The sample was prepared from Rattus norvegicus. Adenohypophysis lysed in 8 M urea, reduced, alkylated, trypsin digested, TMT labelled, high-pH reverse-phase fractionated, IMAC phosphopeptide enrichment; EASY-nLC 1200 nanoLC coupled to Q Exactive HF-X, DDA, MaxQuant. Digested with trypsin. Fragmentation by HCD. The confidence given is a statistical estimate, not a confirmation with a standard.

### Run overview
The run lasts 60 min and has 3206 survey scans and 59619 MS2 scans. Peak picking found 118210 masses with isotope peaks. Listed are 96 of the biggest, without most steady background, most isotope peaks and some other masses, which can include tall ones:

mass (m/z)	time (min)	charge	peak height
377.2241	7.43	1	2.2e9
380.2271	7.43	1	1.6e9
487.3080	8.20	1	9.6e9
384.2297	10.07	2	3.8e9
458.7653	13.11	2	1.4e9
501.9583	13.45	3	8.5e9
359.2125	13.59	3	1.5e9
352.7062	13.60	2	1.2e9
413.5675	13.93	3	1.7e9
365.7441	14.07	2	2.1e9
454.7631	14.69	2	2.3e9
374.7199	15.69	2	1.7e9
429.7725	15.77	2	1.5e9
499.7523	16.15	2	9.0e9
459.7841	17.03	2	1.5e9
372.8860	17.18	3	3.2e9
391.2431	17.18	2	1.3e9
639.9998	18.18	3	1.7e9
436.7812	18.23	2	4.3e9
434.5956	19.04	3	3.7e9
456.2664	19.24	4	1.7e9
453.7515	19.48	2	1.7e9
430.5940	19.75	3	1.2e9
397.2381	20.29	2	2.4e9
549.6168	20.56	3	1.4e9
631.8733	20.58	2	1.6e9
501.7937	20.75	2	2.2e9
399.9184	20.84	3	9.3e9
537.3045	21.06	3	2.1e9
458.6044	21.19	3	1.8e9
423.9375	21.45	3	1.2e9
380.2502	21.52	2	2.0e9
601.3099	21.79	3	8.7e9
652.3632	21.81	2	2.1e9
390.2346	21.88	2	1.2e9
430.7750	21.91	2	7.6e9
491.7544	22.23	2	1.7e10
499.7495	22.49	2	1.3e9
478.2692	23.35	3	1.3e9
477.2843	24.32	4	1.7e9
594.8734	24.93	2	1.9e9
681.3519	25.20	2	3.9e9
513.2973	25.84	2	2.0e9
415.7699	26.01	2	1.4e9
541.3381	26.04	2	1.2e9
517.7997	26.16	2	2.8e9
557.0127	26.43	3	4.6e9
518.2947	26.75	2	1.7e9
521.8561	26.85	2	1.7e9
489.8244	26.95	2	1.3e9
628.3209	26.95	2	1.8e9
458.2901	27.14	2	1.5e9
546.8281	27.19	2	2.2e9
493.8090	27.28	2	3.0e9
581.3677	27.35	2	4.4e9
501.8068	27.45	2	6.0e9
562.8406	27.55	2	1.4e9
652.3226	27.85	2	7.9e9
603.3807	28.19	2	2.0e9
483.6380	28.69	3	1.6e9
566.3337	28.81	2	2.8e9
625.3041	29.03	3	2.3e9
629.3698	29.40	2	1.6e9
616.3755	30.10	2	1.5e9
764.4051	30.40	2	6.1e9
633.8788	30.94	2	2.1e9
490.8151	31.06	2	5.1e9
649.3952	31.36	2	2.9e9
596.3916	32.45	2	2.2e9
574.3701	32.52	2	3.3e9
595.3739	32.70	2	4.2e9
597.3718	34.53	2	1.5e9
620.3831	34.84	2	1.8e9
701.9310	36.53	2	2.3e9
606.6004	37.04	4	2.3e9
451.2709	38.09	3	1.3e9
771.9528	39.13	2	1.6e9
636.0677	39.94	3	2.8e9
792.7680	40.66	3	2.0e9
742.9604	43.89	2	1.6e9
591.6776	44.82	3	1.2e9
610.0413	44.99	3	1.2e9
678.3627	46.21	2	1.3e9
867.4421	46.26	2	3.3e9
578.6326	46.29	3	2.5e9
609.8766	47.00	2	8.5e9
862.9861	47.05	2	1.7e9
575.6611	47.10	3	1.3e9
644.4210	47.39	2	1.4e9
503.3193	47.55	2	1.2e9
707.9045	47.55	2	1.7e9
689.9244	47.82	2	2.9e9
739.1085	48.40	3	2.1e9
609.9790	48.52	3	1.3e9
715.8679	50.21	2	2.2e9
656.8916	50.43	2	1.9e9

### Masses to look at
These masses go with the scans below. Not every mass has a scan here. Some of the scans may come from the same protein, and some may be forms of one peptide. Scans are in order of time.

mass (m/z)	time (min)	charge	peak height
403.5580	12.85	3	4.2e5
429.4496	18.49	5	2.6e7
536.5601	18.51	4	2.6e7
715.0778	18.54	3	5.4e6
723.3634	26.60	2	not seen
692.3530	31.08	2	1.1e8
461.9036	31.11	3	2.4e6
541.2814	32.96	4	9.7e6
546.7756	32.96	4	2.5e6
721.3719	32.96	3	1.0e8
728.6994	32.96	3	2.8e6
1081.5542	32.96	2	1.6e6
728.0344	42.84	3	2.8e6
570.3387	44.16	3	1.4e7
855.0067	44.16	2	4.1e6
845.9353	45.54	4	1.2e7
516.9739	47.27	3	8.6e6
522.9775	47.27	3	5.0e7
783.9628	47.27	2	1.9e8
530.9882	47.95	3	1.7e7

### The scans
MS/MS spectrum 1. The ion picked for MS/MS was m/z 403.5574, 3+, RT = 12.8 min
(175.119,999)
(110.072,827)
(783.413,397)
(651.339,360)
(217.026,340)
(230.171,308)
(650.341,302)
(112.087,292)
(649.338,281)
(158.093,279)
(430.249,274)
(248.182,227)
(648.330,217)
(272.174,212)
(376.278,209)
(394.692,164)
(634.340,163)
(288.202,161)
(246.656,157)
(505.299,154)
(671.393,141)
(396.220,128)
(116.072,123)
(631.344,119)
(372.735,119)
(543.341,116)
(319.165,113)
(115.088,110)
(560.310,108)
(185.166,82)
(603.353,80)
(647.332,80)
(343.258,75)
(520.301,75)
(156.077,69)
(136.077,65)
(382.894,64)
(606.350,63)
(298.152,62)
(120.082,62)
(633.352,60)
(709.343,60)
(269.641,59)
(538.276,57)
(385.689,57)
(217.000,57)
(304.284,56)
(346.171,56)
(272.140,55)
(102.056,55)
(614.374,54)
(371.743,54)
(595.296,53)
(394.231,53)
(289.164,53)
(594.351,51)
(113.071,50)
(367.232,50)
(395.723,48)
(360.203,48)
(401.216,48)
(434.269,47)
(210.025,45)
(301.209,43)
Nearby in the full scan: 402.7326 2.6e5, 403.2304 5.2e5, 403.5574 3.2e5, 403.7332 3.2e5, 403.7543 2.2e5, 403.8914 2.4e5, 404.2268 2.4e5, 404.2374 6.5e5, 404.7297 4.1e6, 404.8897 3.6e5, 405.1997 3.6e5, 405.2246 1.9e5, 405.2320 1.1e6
Suggested sequence: [TMT6plex]-AEIAGHEPR
ID confidence: 0.99
Protein: Spectrin alpha chain, non-erythrocytic 1 (Sptan1, P16086)
Ions assigned: 102.056 (imm. E) | 110.072 (imm. H) | 112.087 (imm. R-NH3) | 158.093 (y1-NH3) | 175.119 (y1) | 230.171 (intact tag) | 269.641 (y4++) | 272.174 (y2) | 298.152 (y5++) | 301.209 (b1) | 395.723 (b6-H2O++) | 401.216 (y3) | 430.249 (b2) | 538.276 (y4) | 543.341 (b3) | 595.296 (y5) | 614.374 (b4) | 648.330 (y6-H2O) | 671.393 (b5)

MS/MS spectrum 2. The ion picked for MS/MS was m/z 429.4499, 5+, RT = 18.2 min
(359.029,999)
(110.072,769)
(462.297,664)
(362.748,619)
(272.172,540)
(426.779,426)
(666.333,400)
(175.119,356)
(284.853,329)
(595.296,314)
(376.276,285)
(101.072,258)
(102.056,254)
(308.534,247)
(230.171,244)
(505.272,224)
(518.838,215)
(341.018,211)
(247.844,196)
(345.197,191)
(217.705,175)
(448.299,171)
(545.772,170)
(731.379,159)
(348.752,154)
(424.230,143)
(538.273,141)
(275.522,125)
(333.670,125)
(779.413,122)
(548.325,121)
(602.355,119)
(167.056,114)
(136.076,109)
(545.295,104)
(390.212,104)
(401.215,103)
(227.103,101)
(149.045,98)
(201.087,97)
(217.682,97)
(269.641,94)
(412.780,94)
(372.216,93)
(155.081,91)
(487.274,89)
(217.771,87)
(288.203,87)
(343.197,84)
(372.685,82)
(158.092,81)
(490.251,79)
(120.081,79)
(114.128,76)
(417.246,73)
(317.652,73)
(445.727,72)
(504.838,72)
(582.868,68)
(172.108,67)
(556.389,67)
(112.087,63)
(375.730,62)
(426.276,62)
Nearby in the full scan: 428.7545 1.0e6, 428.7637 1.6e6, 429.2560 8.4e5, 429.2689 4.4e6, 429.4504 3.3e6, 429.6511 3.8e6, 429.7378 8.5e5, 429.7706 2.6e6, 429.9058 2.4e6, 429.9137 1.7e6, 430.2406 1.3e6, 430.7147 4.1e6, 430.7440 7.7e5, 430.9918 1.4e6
Relative to scan 1, the neutral mass is about 934.56 Da heavier. The peaks in common include that scan's y1, y2, y3, y4, y4++ and y5.
Suggested sequence: [TMT6plex]-K[TMT6plex]HQALQAEIAGHEPR
ID confidence: 0.99
Protein: Spectrin alpha chain, non-erythrocytic 1 (Sptan1, P16086)
Ions assigned: 101.072 (imm. Q) | 102.056 (imm. E) | 110.072 (imm. H) | 112.087 (imm. R-NH3) | 158.092 (y1-NH3) | 175.119 (y1) | 201.087 (int. AE) | 227.103 (int. EP) | 230.171 (intact tag) | 269.641 (y4++) | 272.172 (y2) | 284.853 (b3+++) | 308.534 (b4+++) | 333.670 (y6++) | 362.748 (b2++) | 390.212 (y7++) | 401.215 (y3) | 426.779 (b3++) | 445.727 (y8-H2O++) | 462.297 (b4++) | 490.251 (y9++) | 518.838 (b5++) | 538.273 (y4) | 545.772 (y10-NH3++) | 582.868 (b6++) | 595.296 (y5) | 666.333 (y6) | 779.413 (y7)

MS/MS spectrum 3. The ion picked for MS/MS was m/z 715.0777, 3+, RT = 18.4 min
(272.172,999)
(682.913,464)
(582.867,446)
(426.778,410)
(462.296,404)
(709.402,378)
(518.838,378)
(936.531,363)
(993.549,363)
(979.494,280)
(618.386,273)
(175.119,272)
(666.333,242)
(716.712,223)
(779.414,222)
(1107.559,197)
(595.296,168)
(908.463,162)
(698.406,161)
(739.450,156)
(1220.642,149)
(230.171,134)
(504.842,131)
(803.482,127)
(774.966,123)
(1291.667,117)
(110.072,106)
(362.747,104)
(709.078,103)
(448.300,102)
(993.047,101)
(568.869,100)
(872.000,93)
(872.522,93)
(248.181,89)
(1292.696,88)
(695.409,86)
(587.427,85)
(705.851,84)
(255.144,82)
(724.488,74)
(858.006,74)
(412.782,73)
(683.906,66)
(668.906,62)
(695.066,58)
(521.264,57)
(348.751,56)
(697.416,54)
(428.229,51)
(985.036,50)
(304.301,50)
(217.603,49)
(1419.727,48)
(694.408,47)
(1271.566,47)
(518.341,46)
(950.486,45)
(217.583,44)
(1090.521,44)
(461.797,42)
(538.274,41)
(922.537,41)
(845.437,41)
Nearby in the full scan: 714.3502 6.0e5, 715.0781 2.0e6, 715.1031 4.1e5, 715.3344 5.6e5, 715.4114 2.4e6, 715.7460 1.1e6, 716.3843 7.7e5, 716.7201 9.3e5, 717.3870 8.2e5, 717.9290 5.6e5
The same neutral mass as scan 2, at another charge and at about the same time. Recurring here: that scan's b5++, b6++, y1, y2, y4, y5, y6 and y7.
Suggested sequence: [TMT6plex]-K[TMT6plex]HQALQAEIAGHEPR
ID confidence: 0.99
Protein: Spectrin alpha chain, non-erythrocytic 1 (Sptan1, P16086)
Ions assigned: 110.072 (imm. H) | 175.119 (y1) | 230.171 (intact tag) | 255.144 (y2-NH3) | 272.172 (y2) | 362.747 (b2++) | 426.778 (b3++) | 462.296 (b4++) | 518.838 (b5++) | 538.274 (y4) | 582.867 (b6++) | 587.427 (b1) | 595.296 (y5) | 618.386 (b7++) | 666.333 (y6) | 682.913 (b8++) | 709.078 (p-H2O+++) | 709.402 (p-NH3+++) | 724.488 (b2) | 739.450 (b9++) | 774.966 (b10++) | 779.414 (y7) | 803.482 (b11++) | 872.000 (b12++) | 908.463 (y8) | 936.531 (b13++) | 979.494 (y9) | 1090.521 (y10-NH3) | 1107.559 (y10) | 1220.642 (y11) | 1291.667 (y12) | 1419.727 (y13)

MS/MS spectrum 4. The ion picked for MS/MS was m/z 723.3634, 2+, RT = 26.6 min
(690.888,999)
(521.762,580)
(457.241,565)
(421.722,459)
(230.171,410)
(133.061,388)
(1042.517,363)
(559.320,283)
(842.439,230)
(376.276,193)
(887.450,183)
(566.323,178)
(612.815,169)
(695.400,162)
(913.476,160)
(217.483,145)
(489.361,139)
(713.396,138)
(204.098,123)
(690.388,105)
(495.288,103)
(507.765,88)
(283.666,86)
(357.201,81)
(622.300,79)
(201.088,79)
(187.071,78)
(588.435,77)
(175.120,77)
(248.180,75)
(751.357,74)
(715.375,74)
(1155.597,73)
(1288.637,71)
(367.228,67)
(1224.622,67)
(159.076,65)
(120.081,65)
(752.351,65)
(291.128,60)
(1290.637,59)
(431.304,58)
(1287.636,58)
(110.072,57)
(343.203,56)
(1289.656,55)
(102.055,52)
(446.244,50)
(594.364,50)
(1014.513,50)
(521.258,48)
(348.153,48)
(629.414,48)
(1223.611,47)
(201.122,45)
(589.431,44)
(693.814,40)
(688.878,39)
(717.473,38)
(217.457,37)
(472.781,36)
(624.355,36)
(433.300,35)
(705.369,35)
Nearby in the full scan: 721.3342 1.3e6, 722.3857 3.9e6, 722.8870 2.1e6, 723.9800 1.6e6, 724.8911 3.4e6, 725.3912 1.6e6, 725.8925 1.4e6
Suggested sequence: [TMT6plex]-HQAFEAELSAN
ID confidence: 0.99
Protein: Spectrin alpha chain, non-erythrocytic 1 (Sptan1, P16086)
Ions assigned: 102.055 (imm. E) | 110.072 (imm. H) | 120.081 (imm. F) | 133.061 (y1) | 159.076 (int. SA) | 187.071 (y2-NH3) | 201.088 (int. EA) | 201.122 (int. LS) | 204.098 (y2) | 230.171 (intact tag) | 291.128 (y3) | 348.153 (int. AFE) | 367.228 (b1) | 421.722 (b5++) | 457.241 (b6++) | 495.288 (b2) | 521.762 (b7++) | 566.323 (b3) | 612.815 (b9-H2O++) | 713.396 (b4) | 842.439 (b5) | 913.476 (b6) | 1042.517 (b7) | 1155.597 (b8) | 1224.622 (b9-H2O)

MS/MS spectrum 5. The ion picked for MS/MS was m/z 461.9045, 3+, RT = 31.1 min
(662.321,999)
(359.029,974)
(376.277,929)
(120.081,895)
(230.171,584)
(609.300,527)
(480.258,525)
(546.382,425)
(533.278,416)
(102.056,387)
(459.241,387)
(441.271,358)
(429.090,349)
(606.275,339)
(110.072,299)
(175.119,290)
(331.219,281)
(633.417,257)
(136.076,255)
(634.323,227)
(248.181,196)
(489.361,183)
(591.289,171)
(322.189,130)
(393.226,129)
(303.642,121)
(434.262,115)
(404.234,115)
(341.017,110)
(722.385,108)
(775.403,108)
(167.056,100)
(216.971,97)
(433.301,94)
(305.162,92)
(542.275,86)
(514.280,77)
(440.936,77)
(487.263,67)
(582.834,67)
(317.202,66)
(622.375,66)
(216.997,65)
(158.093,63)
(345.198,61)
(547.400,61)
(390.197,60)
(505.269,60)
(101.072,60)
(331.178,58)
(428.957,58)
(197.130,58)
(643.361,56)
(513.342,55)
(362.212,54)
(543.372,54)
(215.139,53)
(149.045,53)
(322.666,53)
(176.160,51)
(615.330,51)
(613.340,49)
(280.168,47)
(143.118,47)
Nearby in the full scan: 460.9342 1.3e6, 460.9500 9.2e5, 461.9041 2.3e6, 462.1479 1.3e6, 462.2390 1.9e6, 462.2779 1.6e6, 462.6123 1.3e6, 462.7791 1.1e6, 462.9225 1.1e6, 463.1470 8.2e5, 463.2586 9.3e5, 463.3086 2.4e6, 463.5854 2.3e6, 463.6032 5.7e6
Suggested sequence: [TMT6plex]-SSEEIESAFR
ID confidence: 0.99
Protein: Spectrin alpha chain, non-erythrocytic 1 (Sptan1, P16086)
Ions assigned: 102.056 (imm. E) | 120.081 (imm. F) | 158.093 (y1-NH3) | 175.119 (y1) | 230.171 (intact tag) | 305.162 (y2-NH3) | 317.202 (b1) | 322.189 (y2) | 393.226 (y3) | 404.234 (b2) | 480.258 (y4) | 533.278 (b3) | 591.289 (y5-H2O) | 609.300 (y5) | 634.323 (a4) | 662.321 (b4) | 722.385 (y6) | 775.403 (b5)

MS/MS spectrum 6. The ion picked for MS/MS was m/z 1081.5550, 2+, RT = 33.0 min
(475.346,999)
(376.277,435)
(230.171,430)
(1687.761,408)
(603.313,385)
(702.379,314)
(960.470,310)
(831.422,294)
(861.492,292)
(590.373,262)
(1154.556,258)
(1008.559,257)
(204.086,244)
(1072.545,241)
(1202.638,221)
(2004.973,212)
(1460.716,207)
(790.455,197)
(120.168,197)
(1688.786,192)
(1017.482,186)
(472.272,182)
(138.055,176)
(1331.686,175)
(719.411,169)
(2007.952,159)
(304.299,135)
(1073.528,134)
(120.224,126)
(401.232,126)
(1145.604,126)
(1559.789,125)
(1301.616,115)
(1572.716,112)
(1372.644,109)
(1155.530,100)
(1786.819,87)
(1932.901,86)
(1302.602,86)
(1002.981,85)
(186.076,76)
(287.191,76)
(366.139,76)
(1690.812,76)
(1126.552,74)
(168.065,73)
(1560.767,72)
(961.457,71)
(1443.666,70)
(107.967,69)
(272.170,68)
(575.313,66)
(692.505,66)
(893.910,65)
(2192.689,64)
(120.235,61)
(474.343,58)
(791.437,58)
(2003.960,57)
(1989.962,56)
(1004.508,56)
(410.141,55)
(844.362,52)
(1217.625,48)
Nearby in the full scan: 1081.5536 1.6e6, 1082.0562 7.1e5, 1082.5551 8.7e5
Suggested sequence: [TMT6plex]-GNAMVEEGHFAAEDVK[TMT6plex]
ID confidence: 0.99
Protein: Spectrin alpha chain, non-erythrocytic 1 (Sptan1, P16086)
Ions assigned: 230.171 (intact tag) | 287.191 (b1) | 376.277 (y1) | 401.232 (b2) | 472.272 (b3) | 475.346 (y2) | 575.313 (a4) | 590.373 (y3) | 603.313 (b4) | 702.379 (b5) | 719.411 (y4) | 790.455 (y5) | 831.422 (b6) | 861.492 (y6) | 893.910 (b15++) | 960.470 (b7) | 1008.559 (y7) | 1017.482 (b8) | 1072.545 (p-H2O++) | 1126.552 (a9) | 1145.604 (y8) | 1154.556 (b9) | 1202.638 (y9) | 1301.616 (b10) | 1331.686 (y10) | 1372.644 (b11) | 1443.666 (b12) | 1460.716 (y11) | 1559.789 (y12) | 1572.716 (b13) | 1687.761 (b14) | 1690.812 (y13) | 1786.819 (b15)

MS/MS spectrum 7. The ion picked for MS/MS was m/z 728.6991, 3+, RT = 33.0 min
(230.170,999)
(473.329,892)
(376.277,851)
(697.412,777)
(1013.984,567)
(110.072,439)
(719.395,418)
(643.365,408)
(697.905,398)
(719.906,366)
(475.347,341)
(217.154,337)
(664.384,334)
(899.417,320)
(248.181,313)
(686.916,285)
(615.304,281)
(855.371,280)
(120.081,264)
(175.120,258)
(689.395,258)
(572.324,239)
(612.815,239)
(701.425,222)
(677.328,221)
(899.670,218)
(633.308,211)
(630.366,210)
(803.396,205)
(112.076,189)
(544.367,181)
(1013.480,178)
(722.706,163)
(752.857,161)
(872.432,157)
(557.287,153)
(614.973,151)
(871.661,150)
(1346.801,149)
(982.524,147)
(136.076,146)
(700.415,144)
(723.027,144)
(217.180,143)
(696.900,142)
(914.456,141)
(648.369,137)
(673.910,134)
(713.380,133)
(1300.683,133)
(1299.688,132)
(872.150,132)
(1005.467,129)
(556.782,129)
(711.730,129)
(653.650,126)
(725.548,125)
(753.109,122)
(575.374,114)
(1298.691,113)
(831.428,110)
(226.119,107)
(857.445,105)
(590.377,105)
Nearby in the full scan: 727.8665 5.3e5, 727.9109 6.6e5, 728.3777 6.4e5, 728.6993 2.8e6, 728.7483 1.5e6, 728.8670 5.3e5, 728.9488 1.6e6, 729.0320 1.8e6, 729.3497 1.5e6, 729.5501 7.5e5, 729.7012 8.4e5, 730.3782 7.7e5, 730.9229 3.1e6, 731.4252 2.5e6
Suggested sequence: no confident match

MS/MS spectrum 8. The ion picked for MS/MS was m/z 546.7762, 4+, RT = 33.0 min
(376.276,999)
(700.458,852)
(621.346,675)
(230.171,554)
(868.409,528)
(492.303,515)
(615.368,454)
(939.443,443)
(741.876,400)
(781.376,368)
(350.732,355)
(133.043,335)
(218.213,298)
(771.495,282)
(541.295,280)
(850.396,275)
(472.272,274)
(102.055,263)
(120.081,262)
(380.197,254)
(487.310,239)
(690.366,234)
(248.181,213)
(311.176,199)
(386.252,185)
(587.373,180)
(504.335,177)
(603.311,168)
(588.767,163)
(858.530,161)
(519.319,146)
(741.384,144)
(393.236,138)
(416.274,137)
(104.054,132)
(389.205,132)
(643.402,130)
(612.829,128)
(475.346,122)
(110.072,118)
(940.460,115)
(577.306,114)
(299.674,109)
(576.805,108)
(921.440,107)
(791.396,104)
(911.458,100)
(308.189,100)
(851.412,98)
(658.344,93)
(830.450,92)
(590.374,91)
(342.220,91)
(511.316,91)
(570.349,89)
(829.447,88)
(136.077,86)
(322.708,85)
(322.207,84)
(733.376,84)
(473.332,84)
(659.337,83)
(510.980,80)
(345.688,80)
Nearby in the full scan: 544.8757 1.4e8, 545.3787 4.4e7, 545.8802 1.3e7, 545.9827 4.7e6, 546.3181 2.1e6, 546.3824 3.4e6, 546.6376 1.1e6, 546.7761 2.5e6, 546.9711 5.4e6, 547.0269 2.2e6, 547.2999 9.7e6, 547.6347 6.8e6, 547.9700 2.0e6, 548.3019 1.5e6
Suggested sequence: [TMT6plex]-GNAMVEEGHFAAEDVK[TMT6plex], carrying a sodium ion in place of a proton (+21.982 Da) at an undetermined site
ID confidence: 0.40
Protein: Spectrin alpha chain, non-erythrocytic 1 (Sptan1, P16086), if the peptide is right
Ions assigned: 102.055 (imm. E) | 104.054 (imm. M) | 110.072 (imm. H) | 120.081 (imm. F) | 230.171 (intact tag) | 376.276 (y1) | 472.272 (b3) | 475.346 (y2) | 588.767 (b9++) | 590.374 (y3) | 603.311 (b4) | 791.396 (y12++) | 940.460 (y15-H2O++)

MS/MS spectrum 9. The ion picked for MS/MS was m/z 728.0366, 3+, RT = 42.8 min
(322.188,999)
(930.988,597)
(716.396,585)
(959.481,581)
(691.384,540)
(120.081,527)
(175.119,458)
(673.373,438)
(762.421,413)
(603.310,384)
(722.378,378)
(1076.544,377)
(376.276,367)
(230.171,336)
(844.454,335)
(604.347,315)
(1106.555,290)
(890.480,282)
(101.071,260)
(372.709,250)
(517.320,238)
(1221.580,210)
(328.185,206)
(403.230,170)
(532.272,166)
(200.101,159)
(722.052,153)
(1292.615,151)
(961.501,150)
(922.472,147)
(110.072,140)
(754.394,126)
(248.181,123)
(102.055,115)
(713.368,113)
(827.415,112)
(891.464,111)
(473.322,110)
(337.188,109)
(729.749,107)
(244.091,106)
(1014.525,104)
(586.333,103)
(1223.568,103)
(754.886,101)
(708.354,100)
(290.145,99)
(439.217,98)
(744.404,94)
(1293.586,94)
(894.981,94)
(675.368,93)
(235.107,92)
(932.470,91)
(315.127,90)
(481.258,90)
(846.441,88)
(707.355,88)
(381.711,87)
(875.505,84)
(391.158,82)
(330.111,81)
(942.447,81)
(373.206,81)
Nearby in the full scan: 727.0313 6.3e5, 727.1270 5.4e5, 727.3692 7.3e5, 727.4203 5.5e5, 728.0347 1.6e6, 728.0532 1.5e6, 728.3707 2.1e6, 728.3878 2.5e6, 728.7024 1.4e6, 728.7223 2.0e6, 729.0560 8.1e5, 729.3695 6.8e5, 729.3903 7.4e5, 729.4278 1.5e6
Suggested sequence: [TMT6plex]-SSLSSAQADFN[Deamidated]QLAELDR
ID confidence: 0.98
Protein: Spectrin alpha chain, non-erythrocytic 1 (Sptan1, P16086)
Ions assigned: 101.071 (imm. Q) | 102.055 (imm. E) | 120.081 (imm. F) | 175.119 (y1) | 200.101 (int. AQ) | 230.171 (intact tag) | 244.091 (int. N[Deamidated]Q) | 290.145 (y2) | 403.230 (y3) | 517.320 (b3) | 532.272 (y4) | 603.310 (y5) | 604.347 (b4) | 673.373 (b5-H2O) | 691.384 (b5) | 716.396 (y6) | 744.404 (b6-H2O) | 762.421 (b6) | 844.454 (y7) | 890.480 (b7) | 942.447 (y8-NH3) | 959.481 (y8) | 1076.544 (b9) | 1106.555 (y9) | 1221.580 (y10) | 1292.615 (y11)

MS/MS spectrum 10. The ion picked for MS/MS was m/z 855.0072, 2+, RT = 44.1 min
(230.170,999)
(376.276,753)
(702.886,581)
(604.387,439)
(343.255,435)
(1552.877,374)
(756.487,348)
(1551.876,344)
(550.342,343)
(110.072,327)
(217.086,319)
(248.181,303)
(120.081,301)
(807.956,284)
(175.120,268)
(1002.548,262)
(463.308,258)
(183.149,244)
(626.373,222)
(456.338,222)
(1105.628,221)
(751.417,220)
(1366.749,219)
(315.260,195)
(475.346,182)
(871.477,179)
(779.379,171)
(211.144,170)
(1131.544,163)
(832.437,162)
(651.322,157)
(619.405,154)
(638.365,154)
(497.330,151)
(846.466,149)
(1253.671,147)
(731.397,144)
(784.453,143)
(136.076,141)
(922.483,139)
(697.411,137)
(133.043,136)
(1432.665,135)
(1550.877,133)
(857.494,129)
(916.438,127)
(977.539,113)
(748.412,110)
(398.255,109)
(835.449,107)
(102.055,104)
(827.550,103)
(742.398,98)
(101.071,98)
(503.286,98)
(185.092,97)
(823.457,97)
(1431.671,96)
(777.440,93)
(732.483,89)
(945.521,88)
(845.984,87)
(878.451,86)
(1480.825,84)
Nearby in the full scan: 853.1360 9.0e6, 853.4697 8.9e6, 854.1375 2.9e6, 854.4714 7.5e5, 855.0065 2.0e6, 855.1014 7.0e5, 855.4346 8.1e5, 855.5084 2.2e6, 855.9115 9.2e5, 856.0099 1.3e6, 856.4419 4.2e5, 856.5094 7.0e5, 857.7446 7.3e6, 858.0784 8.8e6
Suggested sequence: [TMT6plex]-IIYIVHDEVK[TMT6plex], carrying a sodium ion in place of a proton (+21.982 Da) at an undetermined site
ID confidence: 0.90
Protein: Proteasome subunit alpha type-3 (Psma3, P18422)
Ions assigned: 102.055 (imm. E) | 110.072 (imm. H) | 136.076 (imm. Y) | 230.170 (intact tag) | 315.260 (a1) | 343.255 (b1) | 376.276 (y1) | 456.338 (b2) | 475.346 (y2) | 604.387 (y3) | 619.405 (b3) | 732.483 (b4) | 845.984 (p-H2O++) | 878.451 (y5) | 977.539 (y6) | 1105.628 (b7) | 1253.671 (y8) | 1366.749 (y9)

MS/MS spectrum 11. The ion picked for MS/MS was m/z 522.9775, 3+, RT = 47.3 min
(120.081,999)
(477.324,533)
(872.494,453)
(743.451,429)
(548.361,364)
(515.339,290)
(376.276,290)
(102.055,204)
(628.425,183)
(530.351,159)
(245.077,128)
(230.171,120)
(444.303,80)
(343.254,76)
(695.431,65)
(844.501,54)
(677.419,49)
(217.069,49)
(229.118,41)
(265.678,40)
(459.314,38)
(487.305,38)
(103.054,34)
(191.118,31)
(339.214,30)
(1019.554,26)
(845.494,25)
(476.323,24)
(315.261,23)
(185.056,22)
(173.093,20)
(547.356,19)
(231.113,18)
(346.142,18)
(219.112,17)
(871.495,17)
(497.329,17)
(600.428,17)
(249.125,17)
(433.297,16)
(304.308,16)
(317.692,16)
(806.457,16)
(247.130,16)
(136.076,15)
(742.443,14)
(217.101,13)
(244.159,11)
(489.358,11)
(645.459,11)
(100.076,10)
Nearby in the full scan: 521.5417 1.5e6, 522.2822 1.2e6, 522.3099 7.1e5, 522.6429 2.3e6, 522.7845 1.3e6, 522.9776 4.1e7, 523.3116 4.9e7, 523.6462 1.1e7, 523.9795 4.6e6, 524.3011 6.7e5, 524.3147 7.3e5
Suggested sequence: [TMT6plex]-ITALDEFATK[TMT6plex]
ID confidence: 0.99
Protein: Spectrin alpha chain, non-erythrocytic 1 (Sptan1, P16086)
Ions assigned: 102.055 (imm. E) | 120.081 (imm. F) | 173.093 (int. TA) | 191.118 (int. FA-CO) | 219.112 (int. FA) | 229.118 (int. LD) | 230.171 (intact tag) | 245.077 (int. DE) | 265.678 (y3-H2O++) | 315.261 (a1) | 339.214 (y4-H2O++) | 343.254 (b1) | 376.276 (y1) | 444.303 (b2) | 459.314 (y2-H2O) | 477.324 (y2) | 497.329 (b3-H2O) | 515.339 (b3) | 530.351 (y3-H2O) | 548.361 (y3) | 600.428 (a4) | 628.425 (b4) | 677.419 (y4-H2O) | 695.431 (y4) | 743.451 (b5) | 806.457 (y5-H2O) | 844.501 (a6) | 872.494 (b6) | 1019.554 (b7)

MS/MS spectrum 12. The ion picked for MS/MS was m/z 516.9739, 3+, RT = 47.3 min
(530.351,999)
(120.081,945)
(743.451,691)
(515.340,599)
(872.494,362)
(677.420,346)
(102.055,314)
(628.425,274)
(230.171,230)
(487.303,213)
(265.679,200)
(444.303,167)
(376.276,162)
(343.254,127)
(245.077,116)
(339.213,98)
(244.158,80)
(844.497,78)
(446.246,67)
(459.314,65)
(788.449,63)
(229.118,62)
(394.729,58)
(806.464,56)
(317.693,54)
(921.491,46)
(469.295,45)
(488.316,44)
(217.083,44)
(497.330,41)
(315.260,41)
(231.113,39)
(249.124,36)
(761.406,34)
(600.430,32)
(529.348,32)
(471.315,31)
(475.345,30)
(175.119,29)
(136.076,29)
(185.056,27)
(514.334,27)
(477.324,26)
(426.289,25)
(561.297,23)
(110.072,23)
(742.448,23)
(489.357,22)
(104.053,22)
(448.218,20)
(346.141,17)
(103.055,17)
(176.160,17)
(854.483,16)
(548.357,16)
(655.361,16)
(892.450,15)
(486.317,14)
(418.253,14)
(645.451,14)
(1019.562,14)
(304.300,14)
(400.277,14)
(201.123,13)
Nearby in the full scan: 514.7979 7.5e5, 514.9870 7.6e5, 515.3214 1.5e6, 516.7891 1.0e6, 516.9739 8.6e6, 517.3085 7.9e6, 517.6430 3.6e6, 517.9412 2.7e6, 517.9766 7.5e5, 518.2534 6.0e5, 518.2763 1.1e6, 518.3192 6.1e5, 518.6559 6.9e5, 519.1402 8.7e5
Compared with scan 11, the neutral mass is about 18.01 Da lighter. Recurring here: scan 11's b1, b2, b3, b4, b5, b6, b7 and y1. Moved by the same mass: scan 11's y2 to 459.314, y3 to 530.351, y4 to 677.420.
Suggested sequence: [TMT6plex]-ITALDEFAT[Dehydrated]K[TMT6plex]
ID confidence: 0.85
Protein: Spectrin alpha chain, non-erythrocytic 1 (Sptan1, P16086)
Ions assigned: 102.055 (imm. E) | 120.081 (imm. F) | 201.123 (int. LD-CO) | 217.083 (int. DE-CO) | 229.118 (int. LD) | 230.171 (intact tag) | 245.077 (int. DE) | 265.679 (y3++) | 315.260 (a1) | 339.213 (y4++) | 343.254 (b1) | 376.276 (y1) | 394.729 (y5-H2O++) | 426.289 (b2-H2O) | 444.303 (b2) | 459.314 (y2) | 497.330 (b3-H2O) | 515.340 (b3) | 530.351 (y3) | 600.430 (a4) | 628.425 (b4) | 677.420 (y4) | 743.451 (b5) | 788.449 (y5-H2O) | 806.464 (y5) | 844.497 (a6) | 854.483 (b6-H2O) | 872.494 (b6) | 921.491 (y6) | 1019.562 (b7)

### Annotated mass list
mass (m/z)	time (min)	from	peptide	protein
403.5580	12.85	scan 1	[TMT6plex]-AEIAGHEPR	Sptan1
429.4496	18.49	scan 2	[TMT6plex]-K[TMT6plex]HQALQAEIAGHEPR	Sptan1
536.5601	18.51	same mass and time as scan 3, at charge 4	[TMT6plex]-K[TMT6plex]HQALQAEIAGHEPR	Sptan1
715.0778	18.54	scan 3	[TMT6plex]-K[TMT6plex]HQALQAEIAGHEPR	Sptan1
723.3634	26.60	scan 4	[TMT6plex]-HQAFEAELSAN	Sptan1
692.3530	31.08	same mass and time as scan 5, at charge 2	[TMT6plex]-SSEEIESAFR	Sptan1
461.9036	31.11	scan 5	[TMT6plex]-SSEEIESAFR	Sptan1
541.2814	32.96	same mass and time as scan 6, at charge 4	[TMT6plex]-GNAMVEEGHFAAEDVK[TMT6plex]	Sptan1
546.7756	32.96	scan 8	[TMT6plex]-GNAMVEEGHFAAEDVK[TMT6plex] plus a sodium ion in place of a proton (+21.982 Da), site not determined (only a guess)	Sptan1, if the peptide is right
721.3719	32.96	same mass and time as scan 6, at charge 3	[TMT6plex]-GNAMVEEGHFAAEDVK[TMT6plex]	Sptan1
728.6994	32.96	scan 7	unlabelled	-
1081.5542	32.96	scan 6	[TMT6plex]-GNAMVEEGHFAAEDVK[TMT6plex]	Sptan1
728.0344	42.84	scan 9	[TMT6plex]-SSLSSAQADFN[Deamidated]QLAELDR	Sptan1
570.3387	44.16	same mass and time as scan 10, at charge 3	[TMT6plex]-IIYIVHDEVK[TMT6plex], carrying a sodium ion in place of a proton (+21.982 Da) at an undetermined site	Psma3
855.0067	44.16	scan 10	[TMT6plex]-IIYIVHDEVK[TMT6plex] plus a sodium ion in place of a proton (+21.982 Da), site not determined	Psma3
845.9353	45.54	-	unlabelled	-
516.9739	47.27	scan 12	[TMT6plex]-ITALDEFAT[Dehydrated]K[TMT6plex]	Sptan1
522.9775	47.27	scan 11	[TMT6plex]-ITALDEFATK[TMT6plex]	Sptan1
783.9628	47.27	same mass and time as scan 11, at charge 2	[TMT6plex]-ITALDEFATK[TMT6plex]	Sptan1
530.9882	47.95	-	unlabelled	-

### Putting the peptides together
- Scans 1, 2, 3, 4, 5, 6, 9, 11 and 12: 7 peptides of Spectrin alpha chain, non-erythrocytic 1 (Sptan1, P16086). These scans cover residues 523-532, 614-624, 825-839, 847-862, 2138-2155 and 2405-2414 of its 2472 residues. Scan 8 may belong here too.